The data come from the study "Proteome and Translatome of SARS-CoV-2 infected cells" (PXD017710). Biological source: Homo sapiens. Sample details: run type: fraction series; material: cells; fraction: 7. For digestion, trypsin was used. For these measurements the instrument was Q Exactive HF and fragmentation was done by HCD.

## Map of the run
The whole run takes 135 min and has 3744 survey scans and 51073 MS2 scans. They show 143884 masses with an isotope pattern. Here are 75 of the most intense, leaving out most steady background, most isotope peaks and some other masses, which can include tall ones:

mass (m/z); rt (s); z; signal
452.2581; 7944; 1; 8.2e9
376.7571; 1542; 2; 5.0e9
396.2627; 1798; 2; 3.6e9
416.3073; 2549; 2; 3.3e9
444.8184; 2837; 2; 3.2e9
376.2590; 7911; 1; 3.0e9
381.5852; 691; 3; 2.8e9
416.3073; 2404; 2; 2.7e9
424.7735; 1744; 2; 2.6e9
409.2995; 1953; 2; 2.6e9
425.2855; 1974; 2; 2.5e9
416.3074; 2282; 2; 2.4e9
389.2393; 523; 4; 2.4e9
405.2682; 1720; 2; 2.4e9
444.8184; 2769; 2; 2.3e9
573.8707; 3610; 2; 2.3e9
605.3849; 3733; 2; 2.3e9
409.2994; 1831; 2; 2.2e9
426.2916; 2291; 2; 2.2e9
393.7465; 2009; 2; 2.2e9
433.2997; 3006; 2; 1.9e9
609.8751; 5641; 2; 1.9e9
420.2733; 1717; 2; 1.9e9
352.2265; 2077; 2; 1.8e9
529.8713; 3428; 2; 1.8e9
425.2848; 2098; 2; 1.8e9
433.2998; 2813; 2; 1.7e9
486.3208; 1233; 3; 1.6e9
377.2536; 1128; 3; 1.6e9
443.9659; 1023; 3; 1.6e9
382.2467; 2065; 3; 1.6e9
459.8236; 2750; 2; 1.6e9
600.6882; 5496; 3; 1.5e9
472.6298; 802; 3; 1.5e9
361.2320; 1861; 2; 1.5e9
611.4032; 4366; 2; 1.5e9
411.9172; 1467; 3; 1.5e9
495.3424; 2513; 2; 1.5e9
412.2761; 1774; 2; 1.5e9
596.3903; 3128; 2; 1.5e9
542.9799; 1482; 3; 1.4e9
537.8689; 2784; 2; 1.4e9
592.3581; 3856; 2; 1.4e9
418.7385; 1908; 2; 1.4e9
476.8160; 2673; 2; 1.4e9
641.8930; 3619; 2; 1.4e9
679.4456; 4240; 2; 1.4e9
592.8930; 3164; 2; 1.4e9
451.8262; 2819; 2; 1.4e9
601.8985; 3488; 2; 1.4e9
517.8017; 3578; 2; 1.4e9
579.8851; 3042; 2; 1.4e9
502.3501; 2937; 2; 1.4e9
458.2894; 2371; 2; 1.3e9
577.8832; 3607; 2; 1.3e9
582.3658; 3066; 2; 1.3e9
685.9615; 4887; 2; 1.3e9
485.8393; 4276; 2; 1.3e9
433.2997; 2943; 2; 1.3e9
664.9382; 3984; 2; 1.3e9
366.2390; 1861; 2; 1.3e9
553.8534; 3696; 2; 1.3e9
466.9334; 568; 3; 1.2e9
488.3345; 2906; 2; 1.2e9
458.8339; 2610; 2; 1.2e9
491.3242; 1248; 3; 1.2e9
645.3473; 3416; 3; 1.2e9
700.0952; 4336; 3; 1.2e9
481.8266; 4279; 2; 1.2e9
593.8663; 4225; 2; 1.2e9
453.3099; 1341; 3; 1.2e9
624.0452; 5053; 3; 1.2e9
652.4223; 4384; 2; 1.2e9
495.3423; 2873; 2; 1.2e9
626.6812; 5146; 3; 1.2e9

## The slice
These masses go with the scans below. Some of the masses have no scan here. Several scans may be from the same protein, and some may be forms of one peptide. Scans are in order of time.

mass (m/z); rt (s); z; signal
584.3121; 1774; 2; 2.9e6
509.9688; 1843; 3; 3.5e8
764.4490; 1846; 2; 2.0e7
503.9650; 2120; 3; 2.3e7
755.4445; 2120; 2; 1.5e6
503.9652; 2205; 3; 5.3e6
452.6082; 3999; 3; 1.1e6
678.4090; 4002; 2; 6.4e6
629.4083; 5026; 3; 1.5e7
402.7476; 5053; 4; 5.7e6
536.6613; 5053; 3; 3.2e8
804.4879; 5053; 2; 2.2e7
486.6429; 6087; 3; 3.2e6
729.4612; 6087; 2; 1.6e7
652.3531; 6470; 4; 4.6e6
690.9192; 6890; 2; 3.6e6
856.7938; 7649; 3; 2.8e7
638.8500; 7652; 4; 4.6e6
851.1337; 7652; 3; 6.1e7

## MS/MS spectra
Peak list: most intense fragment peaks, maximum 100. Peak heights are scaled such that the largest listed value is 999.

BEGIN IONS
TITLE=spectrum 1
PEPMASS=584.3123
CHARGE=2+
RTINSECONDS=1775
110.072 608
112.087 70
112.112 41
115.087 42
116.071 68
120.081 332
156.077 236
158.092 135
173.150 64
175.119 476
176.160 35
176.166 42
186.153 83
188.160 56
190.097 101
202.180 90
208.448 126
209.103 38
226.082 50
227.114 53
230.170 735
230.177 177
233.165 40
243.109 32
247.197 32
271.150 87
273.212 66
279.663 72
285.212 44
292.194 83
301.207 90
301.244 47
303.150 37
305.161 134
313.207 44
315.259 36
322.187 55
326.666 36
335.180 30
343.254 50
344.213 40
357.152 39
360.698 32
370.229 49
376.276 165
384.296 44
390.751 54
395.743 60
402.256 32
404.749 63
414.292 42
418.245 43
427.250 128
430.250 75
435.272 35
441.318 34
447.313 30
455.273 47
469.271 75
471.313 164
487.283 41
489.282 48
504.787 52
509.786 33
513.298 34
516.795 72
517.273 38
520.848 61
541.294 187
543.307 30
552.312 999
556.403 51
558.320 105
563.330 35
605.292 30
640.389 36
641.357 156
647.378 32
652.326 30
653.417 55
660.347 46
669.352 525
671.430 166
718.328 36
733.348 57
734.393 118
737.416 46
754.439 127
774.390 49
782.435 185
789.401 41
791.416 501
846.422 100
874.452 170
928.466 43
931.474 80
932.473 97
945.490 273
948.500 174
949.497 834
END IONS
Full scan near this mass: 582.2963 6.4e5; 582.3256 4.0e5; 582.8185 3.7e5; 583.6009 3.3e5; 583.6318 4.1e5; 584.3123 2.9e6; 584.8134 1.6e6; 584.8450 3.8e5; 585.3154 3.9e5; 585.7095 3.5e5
Annotated peaks: imm. R-NH3 112.087; imm. F 120.081; y1-NH3 158.092; y1 175.119; tag ion 230.170; y2-NH3 305.161; y2 322.187; b2-CH4SO 370.229; y3-NH3 418.245; b3-CH4SO 427.250; y3 435.272; b4-CH4SO 541.294; prec-CH4SO++ 552.312; y4 563.330; b4 605.292; y5-NH3 660.347; b5-CH4SO 669.352; b5 733.348; y6 734.393; y7-NH3 774.390; b6-CH4SO 782.435; y7 791.416
Best hit: [+229.1629]-M[+15.9949]GGNQLFR
Posterior probability: 99%
From: N-acetylgalactosaminyltransferase 7 (GALNT7, Q86SF2)

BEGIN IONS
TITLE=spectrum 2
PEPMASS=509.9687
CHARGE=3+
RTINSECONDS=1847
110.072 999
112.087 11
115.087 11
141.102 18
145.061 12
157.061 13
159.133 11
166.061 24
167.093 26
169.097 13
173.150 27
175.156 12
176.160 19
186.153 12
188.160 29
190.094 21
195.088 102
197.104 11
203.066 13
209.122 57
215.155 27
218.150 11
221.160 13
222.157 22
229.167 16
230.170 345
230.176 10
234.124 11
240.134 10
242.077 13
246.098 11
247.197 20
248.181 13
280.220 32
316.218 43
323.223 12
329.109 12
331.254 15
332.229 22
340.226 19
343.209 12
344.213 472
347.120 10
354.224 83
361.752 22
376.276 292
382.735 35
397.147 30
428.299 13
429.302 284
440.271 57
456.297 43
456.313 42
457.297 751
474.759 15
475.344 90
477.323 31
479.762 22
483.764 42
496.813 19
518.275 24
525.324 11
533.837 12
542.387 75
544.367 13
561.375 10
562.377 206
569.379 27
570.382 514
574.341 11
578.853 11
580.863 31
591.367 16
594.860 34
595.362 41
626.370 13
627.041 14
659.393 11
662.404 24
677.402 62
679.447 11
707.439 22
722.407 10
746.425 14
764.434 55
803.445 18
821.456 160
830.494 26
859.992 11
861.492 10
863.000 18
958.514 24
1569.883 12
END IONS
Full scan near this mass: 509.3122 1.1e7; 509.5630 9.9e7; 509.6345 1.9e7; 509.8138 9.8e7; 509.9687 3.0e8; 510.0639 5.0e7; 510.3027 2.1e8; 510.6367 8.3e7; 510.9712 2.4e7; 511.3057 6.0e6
Annotated peaks: imm. H 110.072; GS internal 145.061; HG-CO internal 167.093; HG internal 195.088; SD internal 203.066; tag ion 230.170; a1 316.218; b1 344.213; GSDS internal 347.120; b4++ 354.224; y1 376.276; b5++ 382.735; HGSD internal 397.147; a2 429.302; b2-NH3 440.271; b2 457.297; b7-H2O++ 474.759; y2 475.344; y7++ 479.762; b7++ 483.764; b8-H2O++ 518.275; a3 542.387; y3-H2O 544.367; y3 562.377; b3 570.382; y4-H2O 659.393; y4 677.402; a4 679.447; b4 707.439; y5-H2O 746.425; y5 764.434; y6-H2O 803.445; y6 821.456; y7 958.514
Best hit: [+229.1629]-NIIHGSDSVK[+229.1629]
Posterior probability: 99%
From: Nucleoside diphosphate kinase B (NME2, P22392) (or a close relative)

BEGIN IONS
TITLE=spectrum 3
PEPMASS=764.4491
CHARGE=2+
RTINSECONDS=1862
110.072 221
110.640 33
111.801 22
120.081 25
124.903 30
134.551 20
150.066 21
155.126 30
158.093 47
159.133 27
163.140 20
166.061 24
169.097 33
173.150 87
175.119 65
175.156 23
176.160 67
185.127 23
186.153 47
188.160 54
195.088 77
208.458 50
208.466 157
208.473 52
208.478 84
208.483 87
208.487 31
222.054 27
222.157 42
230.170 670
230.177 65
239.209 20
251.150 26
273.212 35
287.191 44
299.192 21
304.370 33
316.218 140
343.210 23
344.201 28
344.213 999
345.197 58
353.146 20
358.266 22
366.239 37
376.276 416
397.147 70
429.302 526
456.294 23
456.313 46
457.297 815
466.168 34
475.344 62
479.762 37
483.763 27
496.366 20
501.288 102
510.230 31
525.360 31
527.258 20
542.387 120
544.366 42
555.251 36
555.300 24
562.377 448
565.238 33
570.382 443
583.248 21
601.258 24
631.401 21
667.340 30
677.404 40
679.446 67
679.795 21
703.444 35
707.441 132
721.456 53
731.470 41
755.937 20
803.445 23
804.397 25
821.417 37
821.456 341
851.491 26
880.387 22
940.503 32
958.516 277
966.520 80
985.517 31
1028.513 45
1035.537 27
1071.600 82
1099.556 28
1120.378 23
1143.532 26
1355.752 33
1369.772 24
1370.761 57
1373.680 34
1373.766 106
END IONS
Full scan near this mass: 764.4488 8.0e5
The same neutral mass as scan 2, at another charge and at about the same time. Shared peaks include scan 2's b7++, y1, y2, y3, y4, y6, y7 and y7++.
Annotated peaks: imm. H 110.072; HG internal 195.088; tag ion 230.170; IH internal 251.150; a1 316.218; b1 344.213; y1-H2O 358.266; y1 376.276; HGSD internal 397.147; a2 429.302; b2 457.297; y2 475.344; y7++ 479.762; b7++ 483.763; a3 542.387; y3-H2O 544.366; y3 562.377; b3 570.382; y4 677.404; a4 679.446; b4 707.441; prec-NH3++ 755.937; y6-H2O 803.445; y6 821.456; b6 851.491; y7-H2O 940.503; y7 958.516; b7 966.520; b8-H2O 1035.537; y8 1071.600
Best hit: [+229.1629]-NIIHGSDSVK[+229.1629]
Posterior probability: 99%
From: Nucleoside diphosphate kinase B (NME2, P22392) (or a close relative)

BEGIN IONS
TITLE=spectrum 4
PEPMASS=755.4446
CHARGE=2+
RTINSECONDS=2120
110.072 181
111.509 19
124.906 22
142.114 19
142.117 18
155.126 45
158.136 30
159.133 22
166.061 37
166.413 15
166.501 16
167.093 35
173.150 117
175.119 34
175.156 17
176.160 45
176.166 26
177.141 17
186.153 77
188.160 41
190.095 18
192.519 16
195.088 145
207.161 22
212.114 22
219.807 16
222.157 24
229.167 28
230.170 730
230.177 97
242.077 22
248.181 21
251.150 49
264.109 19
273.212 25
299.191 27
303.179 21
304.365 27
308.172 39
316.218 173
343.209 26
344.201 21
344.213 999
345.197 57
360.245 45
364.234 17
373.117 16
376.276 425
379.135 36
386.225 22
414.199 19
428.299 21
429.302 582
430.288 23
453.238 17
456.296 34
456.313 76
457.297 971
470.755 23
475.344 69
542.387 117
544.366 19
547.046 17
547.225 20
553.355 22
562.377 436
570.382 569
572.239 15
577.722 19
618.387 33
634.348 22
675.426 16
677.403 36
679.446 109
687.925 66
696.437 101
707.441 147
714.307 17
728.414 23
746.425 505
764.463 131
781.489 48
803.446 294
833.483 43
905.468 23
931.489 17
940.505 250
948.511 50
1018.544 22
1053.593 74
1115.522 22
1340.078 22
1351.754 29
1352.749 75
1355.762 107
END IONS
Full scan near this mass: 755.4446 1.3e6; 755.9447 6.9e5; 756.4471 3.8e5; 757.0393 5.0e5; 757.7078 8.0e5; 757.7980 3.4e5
Compared with scan 3, the neutral mass is about 18.01 Da lighter. The peaks in common include scan 3's b1, b2, b3, b4, y1, y2, y3 and y4. Shifted by that mass, divided by the ion's charge: scan 3's b6 to 833.483, b7 to 948.511, y6 to 803.446, y7 to 940.505, y7++ to 470.755.
Annotated peaks: imm. H 110.072; HG-CO internal 167.093; HG internal 195.088; tag ion 230.170; GS[-18.0106]D internal 242.077; IH internal 251.150; HGS[-18.0106] internal 264.109; IHG internal 308.172; a1 316.218; b1 344.213; IIH internal 364.234; y1 376.276; HGS[-18.0106]D internal 379.135; a2 429.302; b2 457.297; y7++ 470.755; y2 475.344; a3 542.387; y3-H2O 544.366; b3-NH3 553.355; y3 562.377; b3 570.382; y4 677.403; a4 679.446; b4 707.441; y5-H2O 728.414; y5 746.425; b5 764.463; y6 803.446; b6 833.483; b7-NH3 931.489; y7 940.505; b7 948.511; y8 1053.593
Best hit: [+229.1629]-NIIHGS[-18.0106]DSVK[+229.1629]
Posterior probability: 90%
From: Nucleoside diphosphate kinase B (NME2, P22392) (or a close relative)

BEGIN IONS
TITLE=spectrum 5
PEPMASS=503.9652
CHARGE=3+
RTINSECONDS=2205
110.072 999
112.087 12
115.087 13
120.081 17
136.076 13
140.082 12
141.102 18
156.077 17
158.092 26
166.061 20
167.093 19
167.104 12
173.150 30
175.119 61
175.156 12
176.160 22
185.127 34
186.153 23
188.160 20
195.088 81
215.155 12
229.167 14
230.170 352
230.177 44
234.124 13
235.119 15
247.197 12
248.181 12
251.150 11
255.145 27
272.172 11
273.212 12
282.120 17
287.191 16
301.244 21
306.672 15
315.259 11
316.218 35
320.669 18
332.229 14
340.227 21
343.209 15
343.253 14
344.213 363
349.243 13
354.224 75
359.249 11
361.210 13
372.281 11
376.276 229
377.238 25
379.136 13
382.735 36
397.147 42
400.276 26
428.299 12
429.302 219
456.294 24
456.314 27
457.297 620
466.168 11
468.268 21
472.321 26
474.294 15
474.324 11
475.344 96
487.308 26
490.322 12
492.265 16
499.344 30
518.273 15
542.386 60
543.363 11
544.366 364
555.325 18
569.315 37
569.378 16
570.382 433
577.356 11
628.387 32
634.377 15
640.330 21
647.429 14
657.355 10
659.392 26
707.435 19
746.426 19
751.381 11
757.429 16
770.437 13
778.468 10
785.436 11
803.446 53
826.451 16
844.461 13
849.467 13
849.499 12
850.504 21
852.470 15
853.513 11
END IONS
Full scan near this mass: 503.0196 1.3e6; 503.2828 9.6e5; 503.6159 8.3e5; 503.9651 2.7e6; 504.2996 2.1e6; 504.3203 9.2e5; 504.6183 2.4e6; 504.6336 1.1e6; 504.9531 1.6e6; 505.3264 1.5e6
Same neutral mass as scan 4, at another charge. A modification may sit on another residue here, which would move the fragments between the two sites. Shared peaks include scan 4's b1, b2, b3, b4, y1, y2, y5 and y6.
Annotated peaks: imm. H 110.072; HG-CO internal 167.093; HG internal 195.088; tag ion 230.170; IH internal 251.150; HGS internal 282.120; a1 316.218; b1 344.213; b4++ 354.224; y1-NH3 359.249; y1 376.276; b5++ 382.735; HGSD internal 397.147; a2 429.302; b2 457.297; y2 475.344; b8++ 518.273; a3 542.386; y3 544.366; b3 570.382; y4 659.392; b4 707.435; y5 746.426; y6-H2O 785.436; y6 803.446
Best hit: [+229.1629]-NIIHGSDS[-18.0106]VK[+229.1629]
Posterior probability: 90%
From: Nucleoside diphosphate kinase B (NME2, P22392) (or a close relative)

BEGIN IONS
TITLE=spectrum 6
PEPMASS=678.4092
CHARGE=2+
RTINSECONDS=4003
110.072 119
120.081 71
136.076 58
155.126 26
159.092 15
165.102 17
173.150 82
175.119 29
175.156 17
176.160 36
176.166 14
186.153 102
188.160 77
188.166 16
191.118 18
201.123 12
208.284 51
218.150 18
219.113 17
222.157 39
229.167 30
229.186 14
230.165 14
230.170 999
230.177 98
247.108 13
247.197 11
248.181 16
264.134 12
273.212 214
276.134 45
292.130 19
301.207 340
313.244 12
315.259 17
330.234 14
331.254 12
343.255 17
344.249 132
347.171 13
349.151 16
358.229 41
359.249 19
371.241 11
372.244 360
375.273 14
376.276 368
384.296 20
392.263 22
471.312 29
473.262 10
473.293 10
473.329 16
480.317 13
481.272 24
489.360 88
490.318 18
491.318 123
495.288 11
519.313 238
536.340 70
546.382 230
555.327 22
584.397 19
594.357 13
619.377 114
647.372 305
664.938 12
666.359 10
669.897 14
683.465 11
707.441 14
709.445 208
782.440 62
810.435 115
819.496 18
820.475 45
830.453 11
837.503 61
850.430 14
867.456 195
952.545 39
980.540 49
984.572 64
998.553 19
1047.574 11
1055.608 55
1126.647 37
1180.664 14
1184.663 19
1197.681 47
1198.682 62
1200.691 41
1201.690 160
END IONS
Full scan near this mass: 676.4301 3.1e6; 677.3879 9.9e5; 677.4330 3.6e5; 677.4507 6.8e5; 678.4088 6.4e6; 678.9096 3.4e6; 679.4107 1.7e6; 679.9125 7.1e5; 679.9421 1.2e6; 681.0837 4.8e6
Annotated peaks: imm. F 120.081; imm. Y 136.076; AF-CO internal 191.118; AF internal 219.113; tag ion 230.170; QY-CO internal 264.134; a1 273.212; FQ internal 276.134; QY internal 292.130; b1 301.207; a2 344.249; AFQ internal 347.171; QYG internal 349.151; y1-NH3 359.249; b2 372.244; y1 376.276; y2 489.360; a3 491.318; b3 519.313; y3 546.382; a4 619.377; b4 647.372; prec-NH3++ 669.897; y4 709.445; a5 782.440; b5 810.435; y5-NH3 820.475; y5 837.503; b6-NH3 850.430; b6 867.456; a7 952.545; b7 980.540; y6 984.572; y7 1055.608
Best hit: [+229.1629]-AAFQYGIK[+229.1629]
Posterior probability: 99%
From: Protein Red (IK, Q13123)

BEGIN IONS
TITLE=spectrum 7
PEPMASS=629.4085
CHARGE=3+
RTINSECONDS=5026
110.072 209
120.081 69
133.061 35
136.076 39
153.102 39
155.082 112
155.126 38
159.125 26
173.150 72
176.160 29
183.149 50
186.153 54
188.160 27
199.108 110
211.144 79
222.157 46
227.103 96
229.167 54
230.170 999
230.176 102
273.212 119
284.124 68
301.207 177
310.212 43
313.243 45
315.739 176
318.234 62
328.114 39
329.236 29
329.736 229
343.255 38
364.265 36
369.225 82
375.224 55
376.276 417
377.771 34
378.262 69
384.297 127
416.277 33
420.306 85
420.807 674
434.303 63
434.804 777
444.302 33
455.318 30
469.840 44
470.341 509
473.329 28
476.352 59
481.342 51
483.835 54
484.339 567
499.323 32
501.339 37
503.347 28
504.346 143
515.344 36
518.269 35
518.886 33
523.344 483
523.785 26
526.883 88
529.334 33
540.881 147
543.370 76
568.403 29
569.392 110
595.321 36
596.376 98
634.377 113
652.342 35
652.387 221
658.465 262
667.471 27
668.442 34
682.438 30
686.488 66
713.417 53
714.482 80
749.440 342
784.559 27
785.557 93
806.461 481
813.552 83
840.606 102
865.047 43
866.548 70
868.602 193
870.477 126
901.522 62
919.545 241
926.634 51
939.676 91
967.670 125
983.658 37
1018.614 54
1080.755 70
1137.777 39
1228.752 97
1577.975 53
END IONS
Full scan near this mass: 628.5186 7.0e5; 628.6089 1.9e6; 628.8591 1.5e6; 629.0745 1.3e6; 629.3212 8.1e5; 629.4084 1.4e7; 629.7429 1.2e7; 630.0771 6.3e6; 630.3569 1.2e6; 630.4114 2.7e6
Annotated peaks: imm. F 120.081; GP internal 155.082; PL-CO internal 183.149; PE-CO internal 199.108; PL internal 211.144; PE internal 227.103; tag ion 230.170; a1 273.212; GPE internal 284.124; b1 301.207; PLV internal 310.212; b2++ 329.736; y4++ 375.224; y1 376.276; b3++ 378.262; b4++ 434.804; K[+229.1629]P internal 455.318; b5++ 484.339; y2 523.344; b6++ 540.881; K[+229.1629]PL internal 568.403; b7++ 569.392; y3-H2O 634.377; y3 652.387; b2 658.465; K[+229.1629]PLV internal 667.471; b9++ 682.438; y4 749.440; y5 806.461; a4 840.606; b4 868.602; y6 919.545; a5 939.676; b5 967.670; y7 1018.614; b6 1080.755; b7 1137.777; y9 1228.752
Best hit: [+229.1629]-AK[+229.1629]PLVLGPEFK[+229.1629]
Posterior probability: 99%
From: N-acetylgalactosaminyltransferase 7 (GALNT7, Q86SF2)

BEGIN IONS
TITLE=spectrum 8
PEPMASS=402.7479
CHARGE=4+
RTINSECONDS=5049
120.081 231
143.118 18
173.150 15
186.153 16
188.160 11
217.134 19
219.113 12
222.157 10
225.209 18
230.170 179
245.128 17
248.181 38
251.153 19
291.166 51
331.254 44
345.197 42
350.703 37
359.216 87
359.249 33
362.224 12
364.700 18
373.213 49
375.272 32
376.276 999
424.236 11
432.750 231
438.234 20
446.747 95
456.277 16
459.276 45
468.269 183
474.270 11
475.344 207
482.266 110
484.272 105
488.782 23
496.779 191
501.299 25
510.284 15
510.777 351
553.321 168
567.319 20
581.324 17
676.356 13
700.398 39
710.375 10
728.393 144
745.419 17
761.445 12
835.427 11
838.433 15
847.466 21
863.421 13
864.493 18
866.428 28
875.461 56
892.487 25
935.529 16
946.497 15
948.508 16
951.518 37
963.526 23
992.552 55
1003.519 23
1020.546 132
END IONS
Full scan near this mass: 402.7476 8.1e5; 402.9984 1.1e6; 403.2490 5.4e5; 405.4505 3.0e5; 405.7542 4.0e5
Annotated peaks: imm. F 120.081; PF-CO internal 217.134; FA internal 219.113; tag ion 230.170; PF internal 245.128; b2++ 251.153; b3-NH3++ 291.166; b1 345.197; y1-NH3 359.249; b4-NH3++ 364.700; b4++ 373.213; y1 376.276; b5-NH3++ 438.234; b5++ 446.747; y2 475.344; b6++ 482.266; b2-NH3 484.272; b2 501.299; b7++ 510.777; b8++ 567.319; b3-NH3 581.324; b4-NH3 728.393; b4 745.419; a5 864.493; b5-NH3 875.461; b5 892.487; a6 935.529; b6-NH3 946.497; b6 963.526; a7 992.552; b7-NH3 1003.519; b7 1020.546
Best hit: [+229.1629]-DRPFFAGLVK[+229.1629]
Posterior probability: 99%
From: a variant or close relative of Nucleoside diphosphate kinase B (NME2, P22392)

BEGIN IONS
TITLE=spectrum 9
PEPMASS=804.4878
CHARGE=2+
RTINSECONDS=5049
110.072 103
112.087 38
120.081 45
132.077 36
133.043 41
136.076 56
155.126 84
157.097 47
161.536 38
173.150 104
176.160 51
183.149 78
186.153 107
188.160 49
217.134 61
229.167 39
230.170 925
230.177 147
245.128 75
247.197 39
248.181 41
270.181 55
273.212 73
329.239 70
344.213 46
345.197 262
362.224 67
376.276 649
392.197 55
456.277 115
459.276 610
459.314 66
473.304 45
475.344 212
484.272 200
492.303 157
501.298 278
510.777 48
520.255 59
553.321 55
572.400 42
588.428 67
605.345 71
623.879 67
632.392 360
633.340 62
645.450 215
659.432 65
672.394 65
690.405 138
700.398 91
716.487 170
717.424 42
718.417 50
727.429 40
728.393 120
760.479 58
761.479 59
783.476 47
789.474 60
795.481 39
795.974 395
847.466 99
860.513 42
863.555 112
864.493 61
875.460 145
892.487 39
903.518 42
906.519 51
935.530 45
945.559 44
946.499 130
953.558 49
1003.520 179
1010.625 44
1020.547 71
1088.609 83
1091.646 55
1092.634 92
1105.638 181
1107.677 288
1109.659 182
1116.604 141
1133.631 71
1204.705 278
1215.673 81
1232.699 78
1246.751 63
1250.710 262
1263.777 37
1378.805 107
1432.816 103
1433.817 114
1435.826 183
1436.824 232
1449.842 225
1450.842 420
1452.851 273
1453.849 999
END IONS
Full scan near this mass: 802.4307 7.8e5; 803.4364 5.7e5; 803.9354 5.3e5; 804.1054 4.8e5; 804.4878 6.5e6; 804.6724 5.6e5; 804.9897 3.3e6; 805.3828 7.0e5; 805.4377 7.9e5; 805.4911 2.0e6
The same neutral mass as scan 8, in a different charge state and at about the same time. The peaks in common include scan 8's b1, b2, b5, b7, b7++, y1 and y2.
Annotated peaks: imm. R-NH3 112.087; imm. F 120.081; tag ion 230.170; GLV internal 270.181; b1 345.197; y1 376.276; PFF internal 392.197; a2 473.304; y2 475.344; b2-NH3 484.272; b2 501.298; b7++ 510.777; PFFAG internal 520.255; y3 588.428; y9-NH3++ 623.879; y9++ 632.392; PFFAGL internal 633.340; y4 645.450; y5 716.487; b4-NH3 728.393; prec-H2O++ 795.481; prec-NH3++ 795.974; y6 863.555; a5 864.493; b5-NH3 875.460; b5 892.487; b6-NH3 946.499; b7-NH3 1003.520; y7 1010.625; b7 1020.547; a8 1105.638; y8 1107.677; b8-NH3 1116.604; b8 1133.631; a9 1204.705; b9-NH3 1215.673; b9 1232.699; y9-NH3 1246.751; y9 1263.777
Best hit: [+229.1629]-DRPFFAGLVK[+229.1629]
Posterior probability: 99%
From: a variant or close relative of Nucleoside diphosphate kinase B (NME2, P22392)

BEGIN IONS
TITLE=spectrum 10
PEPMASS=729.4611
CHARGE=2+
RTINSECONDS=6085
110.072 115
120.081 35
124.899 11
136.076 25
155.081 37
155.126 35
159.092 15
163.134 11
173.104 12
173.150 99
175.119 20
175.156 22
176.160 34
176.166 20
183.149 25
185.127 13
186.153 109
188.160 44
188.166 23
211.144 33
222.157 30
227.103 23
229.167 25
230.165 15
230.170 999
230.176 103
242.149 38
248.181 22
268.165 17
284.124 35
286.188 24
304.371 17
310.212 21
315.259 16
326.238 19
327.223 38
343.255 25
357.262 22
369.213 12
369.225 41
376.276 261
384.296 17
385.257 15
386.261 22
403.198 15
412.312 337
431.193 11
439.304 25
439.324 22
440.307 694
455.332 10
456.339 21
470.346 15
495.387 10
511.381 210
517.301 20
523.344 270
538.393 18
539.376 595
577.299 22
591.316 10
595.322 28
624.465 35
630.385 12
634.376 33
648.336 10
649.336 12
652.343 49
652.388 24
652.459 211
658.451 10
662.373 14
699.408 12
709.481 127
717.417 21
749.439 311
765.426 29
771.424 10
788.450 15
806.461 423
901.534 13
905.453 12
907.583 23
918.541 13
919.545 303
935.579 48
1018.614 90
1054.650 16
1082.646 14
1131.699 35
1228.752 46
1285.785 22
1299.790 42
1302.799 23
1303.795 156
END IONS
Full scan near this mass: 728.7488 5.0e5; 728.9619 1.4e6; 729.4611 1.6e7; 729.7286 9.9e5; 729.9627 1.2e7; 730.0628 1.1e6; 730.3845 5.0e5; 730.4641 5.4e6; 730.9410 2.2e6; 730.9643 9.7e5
Relative to scan 7, this peptide measures about 428.30 Da lighter. Shared peaks include that scan's y1, y2, y3, y4, y5, y6 and y7. Shifted by that mass: that scan's b4 to 440.307 (b2 here), b5 to 539.376 (b3 here), b6 to 652.459 (b4 here), b7 to 709.481 (b5 here).
Annotated peaks: imm. F 120.081; GP internal 155.081; PE internal 227.103; tag ion 230.170; LGP internal 268.165; GPE internal 284.124; b1 327.223; y1 376.276; a2 412.312; GPEF internal 431.193; b2 440.307; a3 511.381; y2 523.344; b3 539.376; a4 624.465; y3-H2O 634.376; y3 652.388; b4 652.459; b5 709.481; y4 749.439; y5-H2O 788.450; y5 806.461; y6-H2O 901.534; a7 907.583; y6 919.545; b7 935.579; y7 1018.614; a8 1054.650; b8 1082.646; y8 1131.699
Best hit: [+229.1629]-PLVLGPEFK[+229.1629]
Posterior probability: 99%
From: N-acetylgalactosaminyltransferase 7 (GALNT7, Q86SF2)

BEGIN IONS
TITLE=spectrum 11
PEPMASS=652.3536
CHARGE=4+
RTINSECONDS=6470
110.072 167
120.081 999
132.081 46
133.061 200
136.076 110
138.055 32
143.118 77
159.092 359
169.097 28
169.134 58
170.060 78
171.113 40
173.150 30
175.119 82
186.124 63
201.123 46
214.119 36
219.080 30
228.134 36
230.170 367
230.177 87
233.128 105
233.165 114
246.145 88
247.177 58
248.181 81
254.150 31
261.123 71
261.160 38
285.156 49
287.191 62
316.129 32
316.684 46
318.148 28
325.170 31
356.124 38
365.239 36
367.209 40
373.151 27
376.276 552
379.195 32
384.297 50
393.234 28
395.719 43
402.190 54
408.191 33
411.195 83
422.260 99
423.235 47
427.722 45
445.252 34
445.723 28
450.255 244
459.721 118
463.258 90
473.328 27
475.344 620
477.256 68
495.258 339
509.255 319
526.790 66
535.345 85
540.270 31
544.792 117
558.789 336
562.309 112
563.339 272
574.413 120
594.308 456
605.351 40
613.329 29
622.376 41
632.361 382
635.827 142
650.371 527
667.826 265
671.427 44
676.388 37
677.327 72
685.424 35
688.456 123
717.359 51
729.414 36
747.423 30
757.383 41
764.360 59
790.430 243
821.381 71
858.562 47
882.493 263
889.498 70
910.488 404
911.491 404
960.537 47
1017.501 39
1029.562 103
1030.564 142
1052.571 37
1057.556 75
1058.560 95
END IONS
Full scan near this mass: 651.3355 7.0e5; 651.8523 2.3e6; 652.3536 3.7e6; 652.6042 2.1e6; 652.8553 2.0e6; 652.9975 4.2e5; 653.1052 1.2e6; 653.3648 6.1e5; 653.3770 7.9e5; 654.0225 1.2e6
Annotated peaks: imm. H 110.072; imm. Y 136.076; imm. W 159.092; tag ion 230.170; GPV internal 254.150; GLN internal 285.156; VAM[+15.9949] internal 318.148; a1 365.239; WEG internal 373.151; y1 376.276; b1 393.234; b5-H2O++ 402.190; b5++ 411.195; b6++ 459.721; y2 475.344; b7++ 509.255; b2 540.270; b8++ 558.789; y3 574.413; b9++ 594.308; b3-CH4SO 613.329; b10++ 667.826; y4-NH3 671.427; b3 677.327; y4 688.456; b11++ 717.359; b5-CH4SO 757.383; b4 764.360; b5 821.381; y6 858.562; b7 1017.501; b8-CH4SO 1052.571
Best hit: [+229.1629]-YM[+15.9949]HSGPVVAM[+15.9949]VWEGLNVVK[+229.1629]
Posterior probability: 99%
From: a variant or close relative of Nucleoside diphosphate kinase B (NME2, P22392)

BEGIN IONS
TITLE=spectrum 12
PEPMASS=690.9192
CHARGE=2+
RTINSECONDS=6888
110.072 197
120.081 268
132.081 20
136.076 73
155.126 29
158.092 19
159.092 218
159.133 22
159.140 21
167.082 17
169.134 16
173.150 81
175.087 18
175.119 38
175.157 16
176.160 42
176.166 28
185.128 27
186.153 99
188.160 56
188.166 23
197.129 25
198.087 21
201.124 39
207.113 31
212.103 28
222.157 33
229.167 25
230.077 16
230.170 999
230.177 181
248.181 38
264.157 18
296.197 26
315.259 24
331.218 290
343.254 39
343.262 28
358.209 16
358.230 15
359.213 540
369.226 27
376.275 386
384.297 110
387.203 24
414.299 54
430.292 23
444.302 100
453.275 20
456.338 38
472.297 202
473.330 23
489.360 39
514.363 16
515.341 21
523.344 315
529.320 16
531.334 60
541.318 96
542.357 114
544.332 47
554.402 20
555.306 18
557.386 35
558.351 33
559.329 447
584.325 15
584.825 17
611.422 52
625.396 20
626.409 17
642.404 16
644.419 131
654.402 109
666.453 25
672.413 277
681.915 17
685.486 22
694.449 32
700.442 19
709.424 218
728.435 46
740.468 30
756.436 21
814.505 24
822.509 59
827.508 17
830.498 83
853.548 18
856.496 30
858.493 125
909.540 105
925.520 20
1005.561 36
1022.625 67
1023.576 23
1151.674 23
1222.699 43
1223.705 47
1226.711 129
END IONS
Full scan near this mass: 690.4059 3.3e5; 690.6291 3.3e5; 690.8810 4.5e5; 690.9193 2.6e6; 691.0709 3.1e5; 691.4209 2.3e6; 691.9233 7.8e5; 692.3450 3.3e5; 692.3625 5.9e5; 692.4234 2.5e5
Annotated peaks: imm. F 120.081; imm. W 159.092; IS internal 201.124; tag ion 230.170; a1 331.218; b1 359.213; y1 376.275; SLW internal 387.203; a2 444.302; b2 472.297; y2 523.344; a3 531.334; b3-H2O 541.318; b3 559.329; a4 644.419; b4-H2O 654.402; b4 672.413; prec-H2O++ 681.915; y3 709.424; y4 822.509; a5 830.498; b5 858.493; y5 909.540; b6 1005.561; y6 1022.625
Best hit: [+229.1629]-EISLWFK[+229.1629]
Posterior probability: 99%
From: Nucleoside diphosphate kinase B (NME2, P22392)

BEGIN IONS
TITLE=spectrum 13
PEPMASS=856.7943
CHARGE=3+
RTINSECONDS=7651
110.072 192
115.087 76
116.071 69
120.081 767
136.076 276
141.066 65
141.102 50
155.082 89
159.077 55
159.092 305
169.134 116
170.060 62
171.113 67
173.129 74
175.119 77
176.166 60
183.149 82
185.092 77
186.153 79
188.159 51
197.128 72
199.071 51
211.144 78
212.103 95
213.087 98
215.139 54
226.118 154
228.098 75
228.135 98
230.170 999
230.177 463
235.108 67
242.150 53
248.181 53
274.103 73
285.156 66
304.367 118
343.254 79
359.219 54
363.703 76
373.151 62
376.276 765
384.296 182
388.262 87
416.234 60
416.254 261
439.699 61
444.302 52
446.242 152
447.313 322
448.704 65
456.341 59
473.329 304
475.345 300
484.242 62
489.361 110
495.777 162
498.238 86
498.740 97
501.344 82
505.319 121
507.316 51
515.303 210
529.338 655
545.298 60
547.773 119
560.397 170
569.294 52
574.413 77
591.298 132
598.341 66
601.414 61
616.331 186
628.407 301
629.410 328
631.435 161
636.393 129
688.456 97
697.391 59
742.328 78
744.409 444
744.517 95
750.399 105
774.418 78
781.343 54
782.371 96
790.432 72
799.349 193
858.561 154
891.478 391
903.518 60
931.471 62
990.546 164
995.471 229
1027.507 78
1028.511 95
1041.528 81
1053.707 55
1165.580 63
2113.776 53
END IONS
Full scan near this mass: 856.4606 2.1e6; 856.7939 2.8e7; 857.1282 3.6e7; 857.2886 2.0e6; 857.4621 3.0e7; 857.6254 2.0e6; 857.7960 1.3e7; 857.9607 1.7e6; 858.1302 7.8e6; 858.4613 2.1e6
Annotated peaks: imm. Y 136.076; imm. W 159.092; tag ion 230.170; y1 376.276; y2 475.345; y3 574.413; b3-CH4SO 591.298; y4 688.456; b4 742.328; b5-H2O 781.343; b5 799.349; y6 858.561; b7-CH4SO 931.471; b7 995.471; b9 1165.580
Best hit: [+229.1629]-YM[+15.9949]N[+0.9840]SGPVVAMVWEGLNVVK[+229.1629]
Posterior probability: 95%
From: Nucleoside diphosphate kinase B (NME2, P22392) (or a close relative)

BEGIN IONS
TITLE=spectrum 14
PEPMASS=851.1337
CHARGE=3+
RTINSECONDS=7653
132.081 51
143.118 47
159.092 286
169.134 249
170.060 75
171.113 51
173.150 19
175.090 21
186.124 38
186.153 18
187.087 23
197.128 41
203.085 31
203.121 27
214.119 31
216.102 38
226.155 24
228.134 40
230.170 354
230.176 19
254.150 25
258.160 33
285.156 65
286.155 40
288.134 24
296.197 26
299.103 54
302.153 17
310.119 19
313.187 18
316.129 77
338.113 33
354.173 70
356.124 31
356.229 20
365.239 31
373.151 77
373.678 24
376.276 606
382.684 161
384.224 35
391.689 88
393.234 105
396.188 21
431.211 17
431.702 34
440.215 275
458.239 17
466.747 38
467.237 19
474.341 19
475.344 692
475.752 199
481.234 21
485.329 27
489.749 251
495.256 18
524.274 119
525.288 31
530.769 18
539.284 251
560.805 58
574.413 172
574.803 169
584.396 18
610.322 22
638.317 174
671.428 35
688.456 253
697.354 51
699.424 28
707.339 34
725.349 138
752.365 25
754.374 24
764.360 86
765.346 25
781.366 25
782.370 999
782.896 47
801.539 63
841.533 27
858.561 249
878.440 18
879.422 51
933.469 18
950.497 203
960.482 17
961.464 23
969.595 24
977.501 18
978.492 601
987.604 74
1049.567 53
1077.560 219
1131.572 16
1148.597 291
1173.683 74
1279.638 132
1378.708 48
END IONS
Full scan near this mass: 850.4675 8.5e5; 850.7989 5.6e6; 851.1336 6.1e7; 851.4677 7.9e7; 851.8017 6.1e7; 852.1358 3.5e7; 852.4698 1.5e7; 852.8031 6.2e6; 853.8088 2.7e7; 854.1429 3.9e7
Relative to scan 13, the neutral mass is about 16.98 Da lighter. Shared peaks include scan 13's y1, y2, y3, y4 and y6. Shifted by that mass: that scan's b4 to 725.349, b5 to 782.370, b7 to 978.492, b9 to 1148.597.
Annotated peaks: VA-CO internal 143.118; imm. W 159.092; PV-CO internal 169.134; VA internal 171.113; AM-CO internal 175.090; NV-CO internal 186.124; PV internal 197.128; AM internal 203.085; NV internal 214.119; LN internal 228.134; tag ion 230.170; GPV internal 254.150; VW-CO internal 258.160; GLN internal 285.156; VW internal 286.155; WE-CO internal 288.134; PVV internal 296.197; VAM internal 302.153; NVV internal 313.187; WE internal 316.129; a1 365.239; WEG internal 373.151; y1 376.276; GLNV internal 384.224; b1 393.234; y2 475.344; b2 524.274; y3 574.413; a3 610.322; b3 638.317; y4-NH3 671.428; y4 688.456; a4 697.354; b4-H2O 707.339; b4 725.349; a5 754.374; b5-H2O 764.360; b5-NH3 765.346; b5 782.370; y5 801.539; y6-NH3 841.533; y6 858.561; b6 879.422; a7 950.497; b7-H2O 960.482; b7-NH3 961.464; y7-H2O 969.595; b7 978.492; y7 987.604; a8 1049.567; b8 1077.560; b9-NH3 1131.572; b9 1148.597; y8 1173.683; b10 1279.638; b11 1378.708
Best hit: [+229.1629]-YMNSGPVVAMVWEGLNVVK[+229.1629]
Posterior probability: 99%
From: Nucleoside diphosphate kinase B (NME2, P22392) (or a close relative)

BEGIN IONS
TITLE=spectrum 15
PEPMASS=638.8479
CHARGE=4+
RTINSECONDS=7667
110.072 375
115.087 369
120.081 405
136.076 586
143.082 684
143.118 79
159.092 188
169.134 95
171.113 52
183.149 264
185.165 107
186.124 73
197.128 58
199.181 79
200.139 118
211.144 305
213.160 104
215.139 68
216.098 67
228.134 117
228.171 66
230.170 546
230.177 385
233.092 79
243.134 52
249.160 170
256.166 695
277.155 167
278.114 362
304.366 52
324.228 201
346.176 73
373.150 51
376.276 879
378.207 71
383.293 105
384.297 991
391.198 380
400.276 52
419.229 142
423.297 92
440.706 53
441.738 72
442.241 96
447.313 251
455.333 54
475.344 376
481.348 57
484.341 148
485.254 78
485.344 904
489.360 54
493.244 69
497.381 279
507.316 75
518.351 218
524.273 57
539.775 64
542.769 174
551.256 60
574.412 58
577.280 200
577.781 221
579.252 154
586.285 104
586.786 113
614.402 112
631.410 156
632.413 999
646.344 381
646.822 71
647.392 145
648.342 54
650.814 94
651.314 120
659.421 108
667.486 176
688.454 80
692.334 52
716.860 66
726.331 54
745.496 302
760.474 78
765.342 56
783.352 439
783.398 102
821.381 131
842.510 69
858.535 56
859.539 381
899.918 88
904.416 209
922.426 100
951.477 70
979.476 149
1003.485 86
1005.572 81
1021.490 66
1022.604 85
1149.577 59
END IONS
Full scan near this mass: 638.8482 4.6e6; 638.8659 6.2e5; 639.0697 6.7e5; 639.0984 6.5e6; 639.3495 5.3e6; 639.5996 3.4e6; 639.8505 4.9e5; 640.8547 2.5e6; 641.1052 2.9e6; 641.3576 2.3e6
Relative to scan 14, this peptide measures about 0.98 Da heavier. Shared peaks include that scan's b2, y1, y2, y3 and y4. Moved by the same mass: that scan's b4 to 726.331, b5 to 783.352, b7 to 979.476, b9 to 1149.577.
Annotated peaks: imm. Y 136.076; imm. W 159.092; tag ion 230.170; y1 376.276; y2 475.344; b2 524.273; y3 574.412; y4 688.454; b4 726.331; b5-H2O 765.342; b5 783.352; a7 951.477; b7 979.476; b9 1149.577
Best hit: [+229.1629]-YMN[+0.9840]SGPVVAMVWEGLNVVK[+229.1629]
Posterior probability: 95%
From: Nucleoside diphosphate kinase B (NME2, P22392) (or a close relative)

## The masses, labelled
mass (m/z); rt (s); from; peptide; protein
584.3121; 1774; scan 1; [+229.1629]-M[+15.9949]GGNQLFR; GALNT7
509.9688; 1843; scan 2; [+229.1629]-NIIHGSDSVK[+229.1629]; NME2 (or a close relative)
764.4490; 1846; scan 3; [+229.1629]-NIIHGSDSVK[+229.1629]; NME2 (or a close relative)
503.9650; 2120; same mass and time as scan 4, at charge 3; [+229.1629]-NIIHGS[-18.0106]DSVK[+229.1629]; NME2 (or a close relative)
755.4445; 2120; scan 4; [+229.1629]-NIIHGS[-18.0106]DSVK[+229.1629]; NME2 (or a close relative)
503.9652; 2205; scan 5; [+229.1629]-NIIHGSDS[-18.0106]VK[+229.1629]; NME2 (or a close relative)
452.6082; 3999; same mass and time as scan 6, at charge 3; [+229.1629]-AAFQYGIK[+229.1629]; IK
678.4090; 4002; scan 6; [+229.1629]-AAFQYGIK[+229.1629]; IK
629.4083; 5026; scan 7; [+229.1629]-AK[+229.1629]PLVLGPEFK[+229.1629]; GALNT7
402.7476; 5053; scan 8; [+229.1629]-DRPFFAGLVK[+229.1629]; a variant or close relative of NME2
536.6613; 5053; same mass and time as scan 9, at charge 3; [+229.1629]-DRPFFAGLVK[+229.1629]; a variant or close relative of NME2
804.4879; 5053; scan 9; [+229.1629]-DRPFFAGLVK[+229.1629]; a variant or close relative of NME2
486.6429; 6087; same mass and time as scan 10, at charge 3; [+229.1629]-PLVLGPEFK[+229.1629]; GALNT7
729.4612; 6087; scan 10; [+229.1629]-PLVLGPEFK[+229.1629]; GALNT7
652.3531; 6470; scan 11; [+229.1629]-YM[+15.9949]HSGPVVAM[+15.9949]VWEGLNVVK[+229.1629]; a variant or close relative of NME2
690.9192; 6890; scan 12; [+229.1629]-EISLWFK[+229.1629]; NME2
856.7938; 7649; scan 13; [+229.1629]-YM[+15.9949]N[+0.9840]SGPVVAMVWEGLNVVK[+229.1629]; NME2 (or a close relative)
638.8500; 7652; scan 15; [+229.1629]-YMN[+0.9840]SGPVVAMVWEGLNVVK[+229.1629]; NME2 (or a close relative)
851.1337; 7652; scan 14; [+229.1629]-YMNSGPVVAMVWEGLNVVK[+229.1629]; NME2 (or a close relative)

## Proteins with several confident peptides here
- Scans 1, 7 and 10: 3 peptides of N-acetylgalactosaminyltransferase 7 (GALNT7, Q86SF2). These scans cover residues 153-163 and 565-572 of its 657 residues.
- Scans 2, 3, 4, 5, 8, 9, 11, 12, 13, 14 and 15: 5 peptides of Nucleoside diphosphate kinase B (NME2, P22392) or of its close relatives.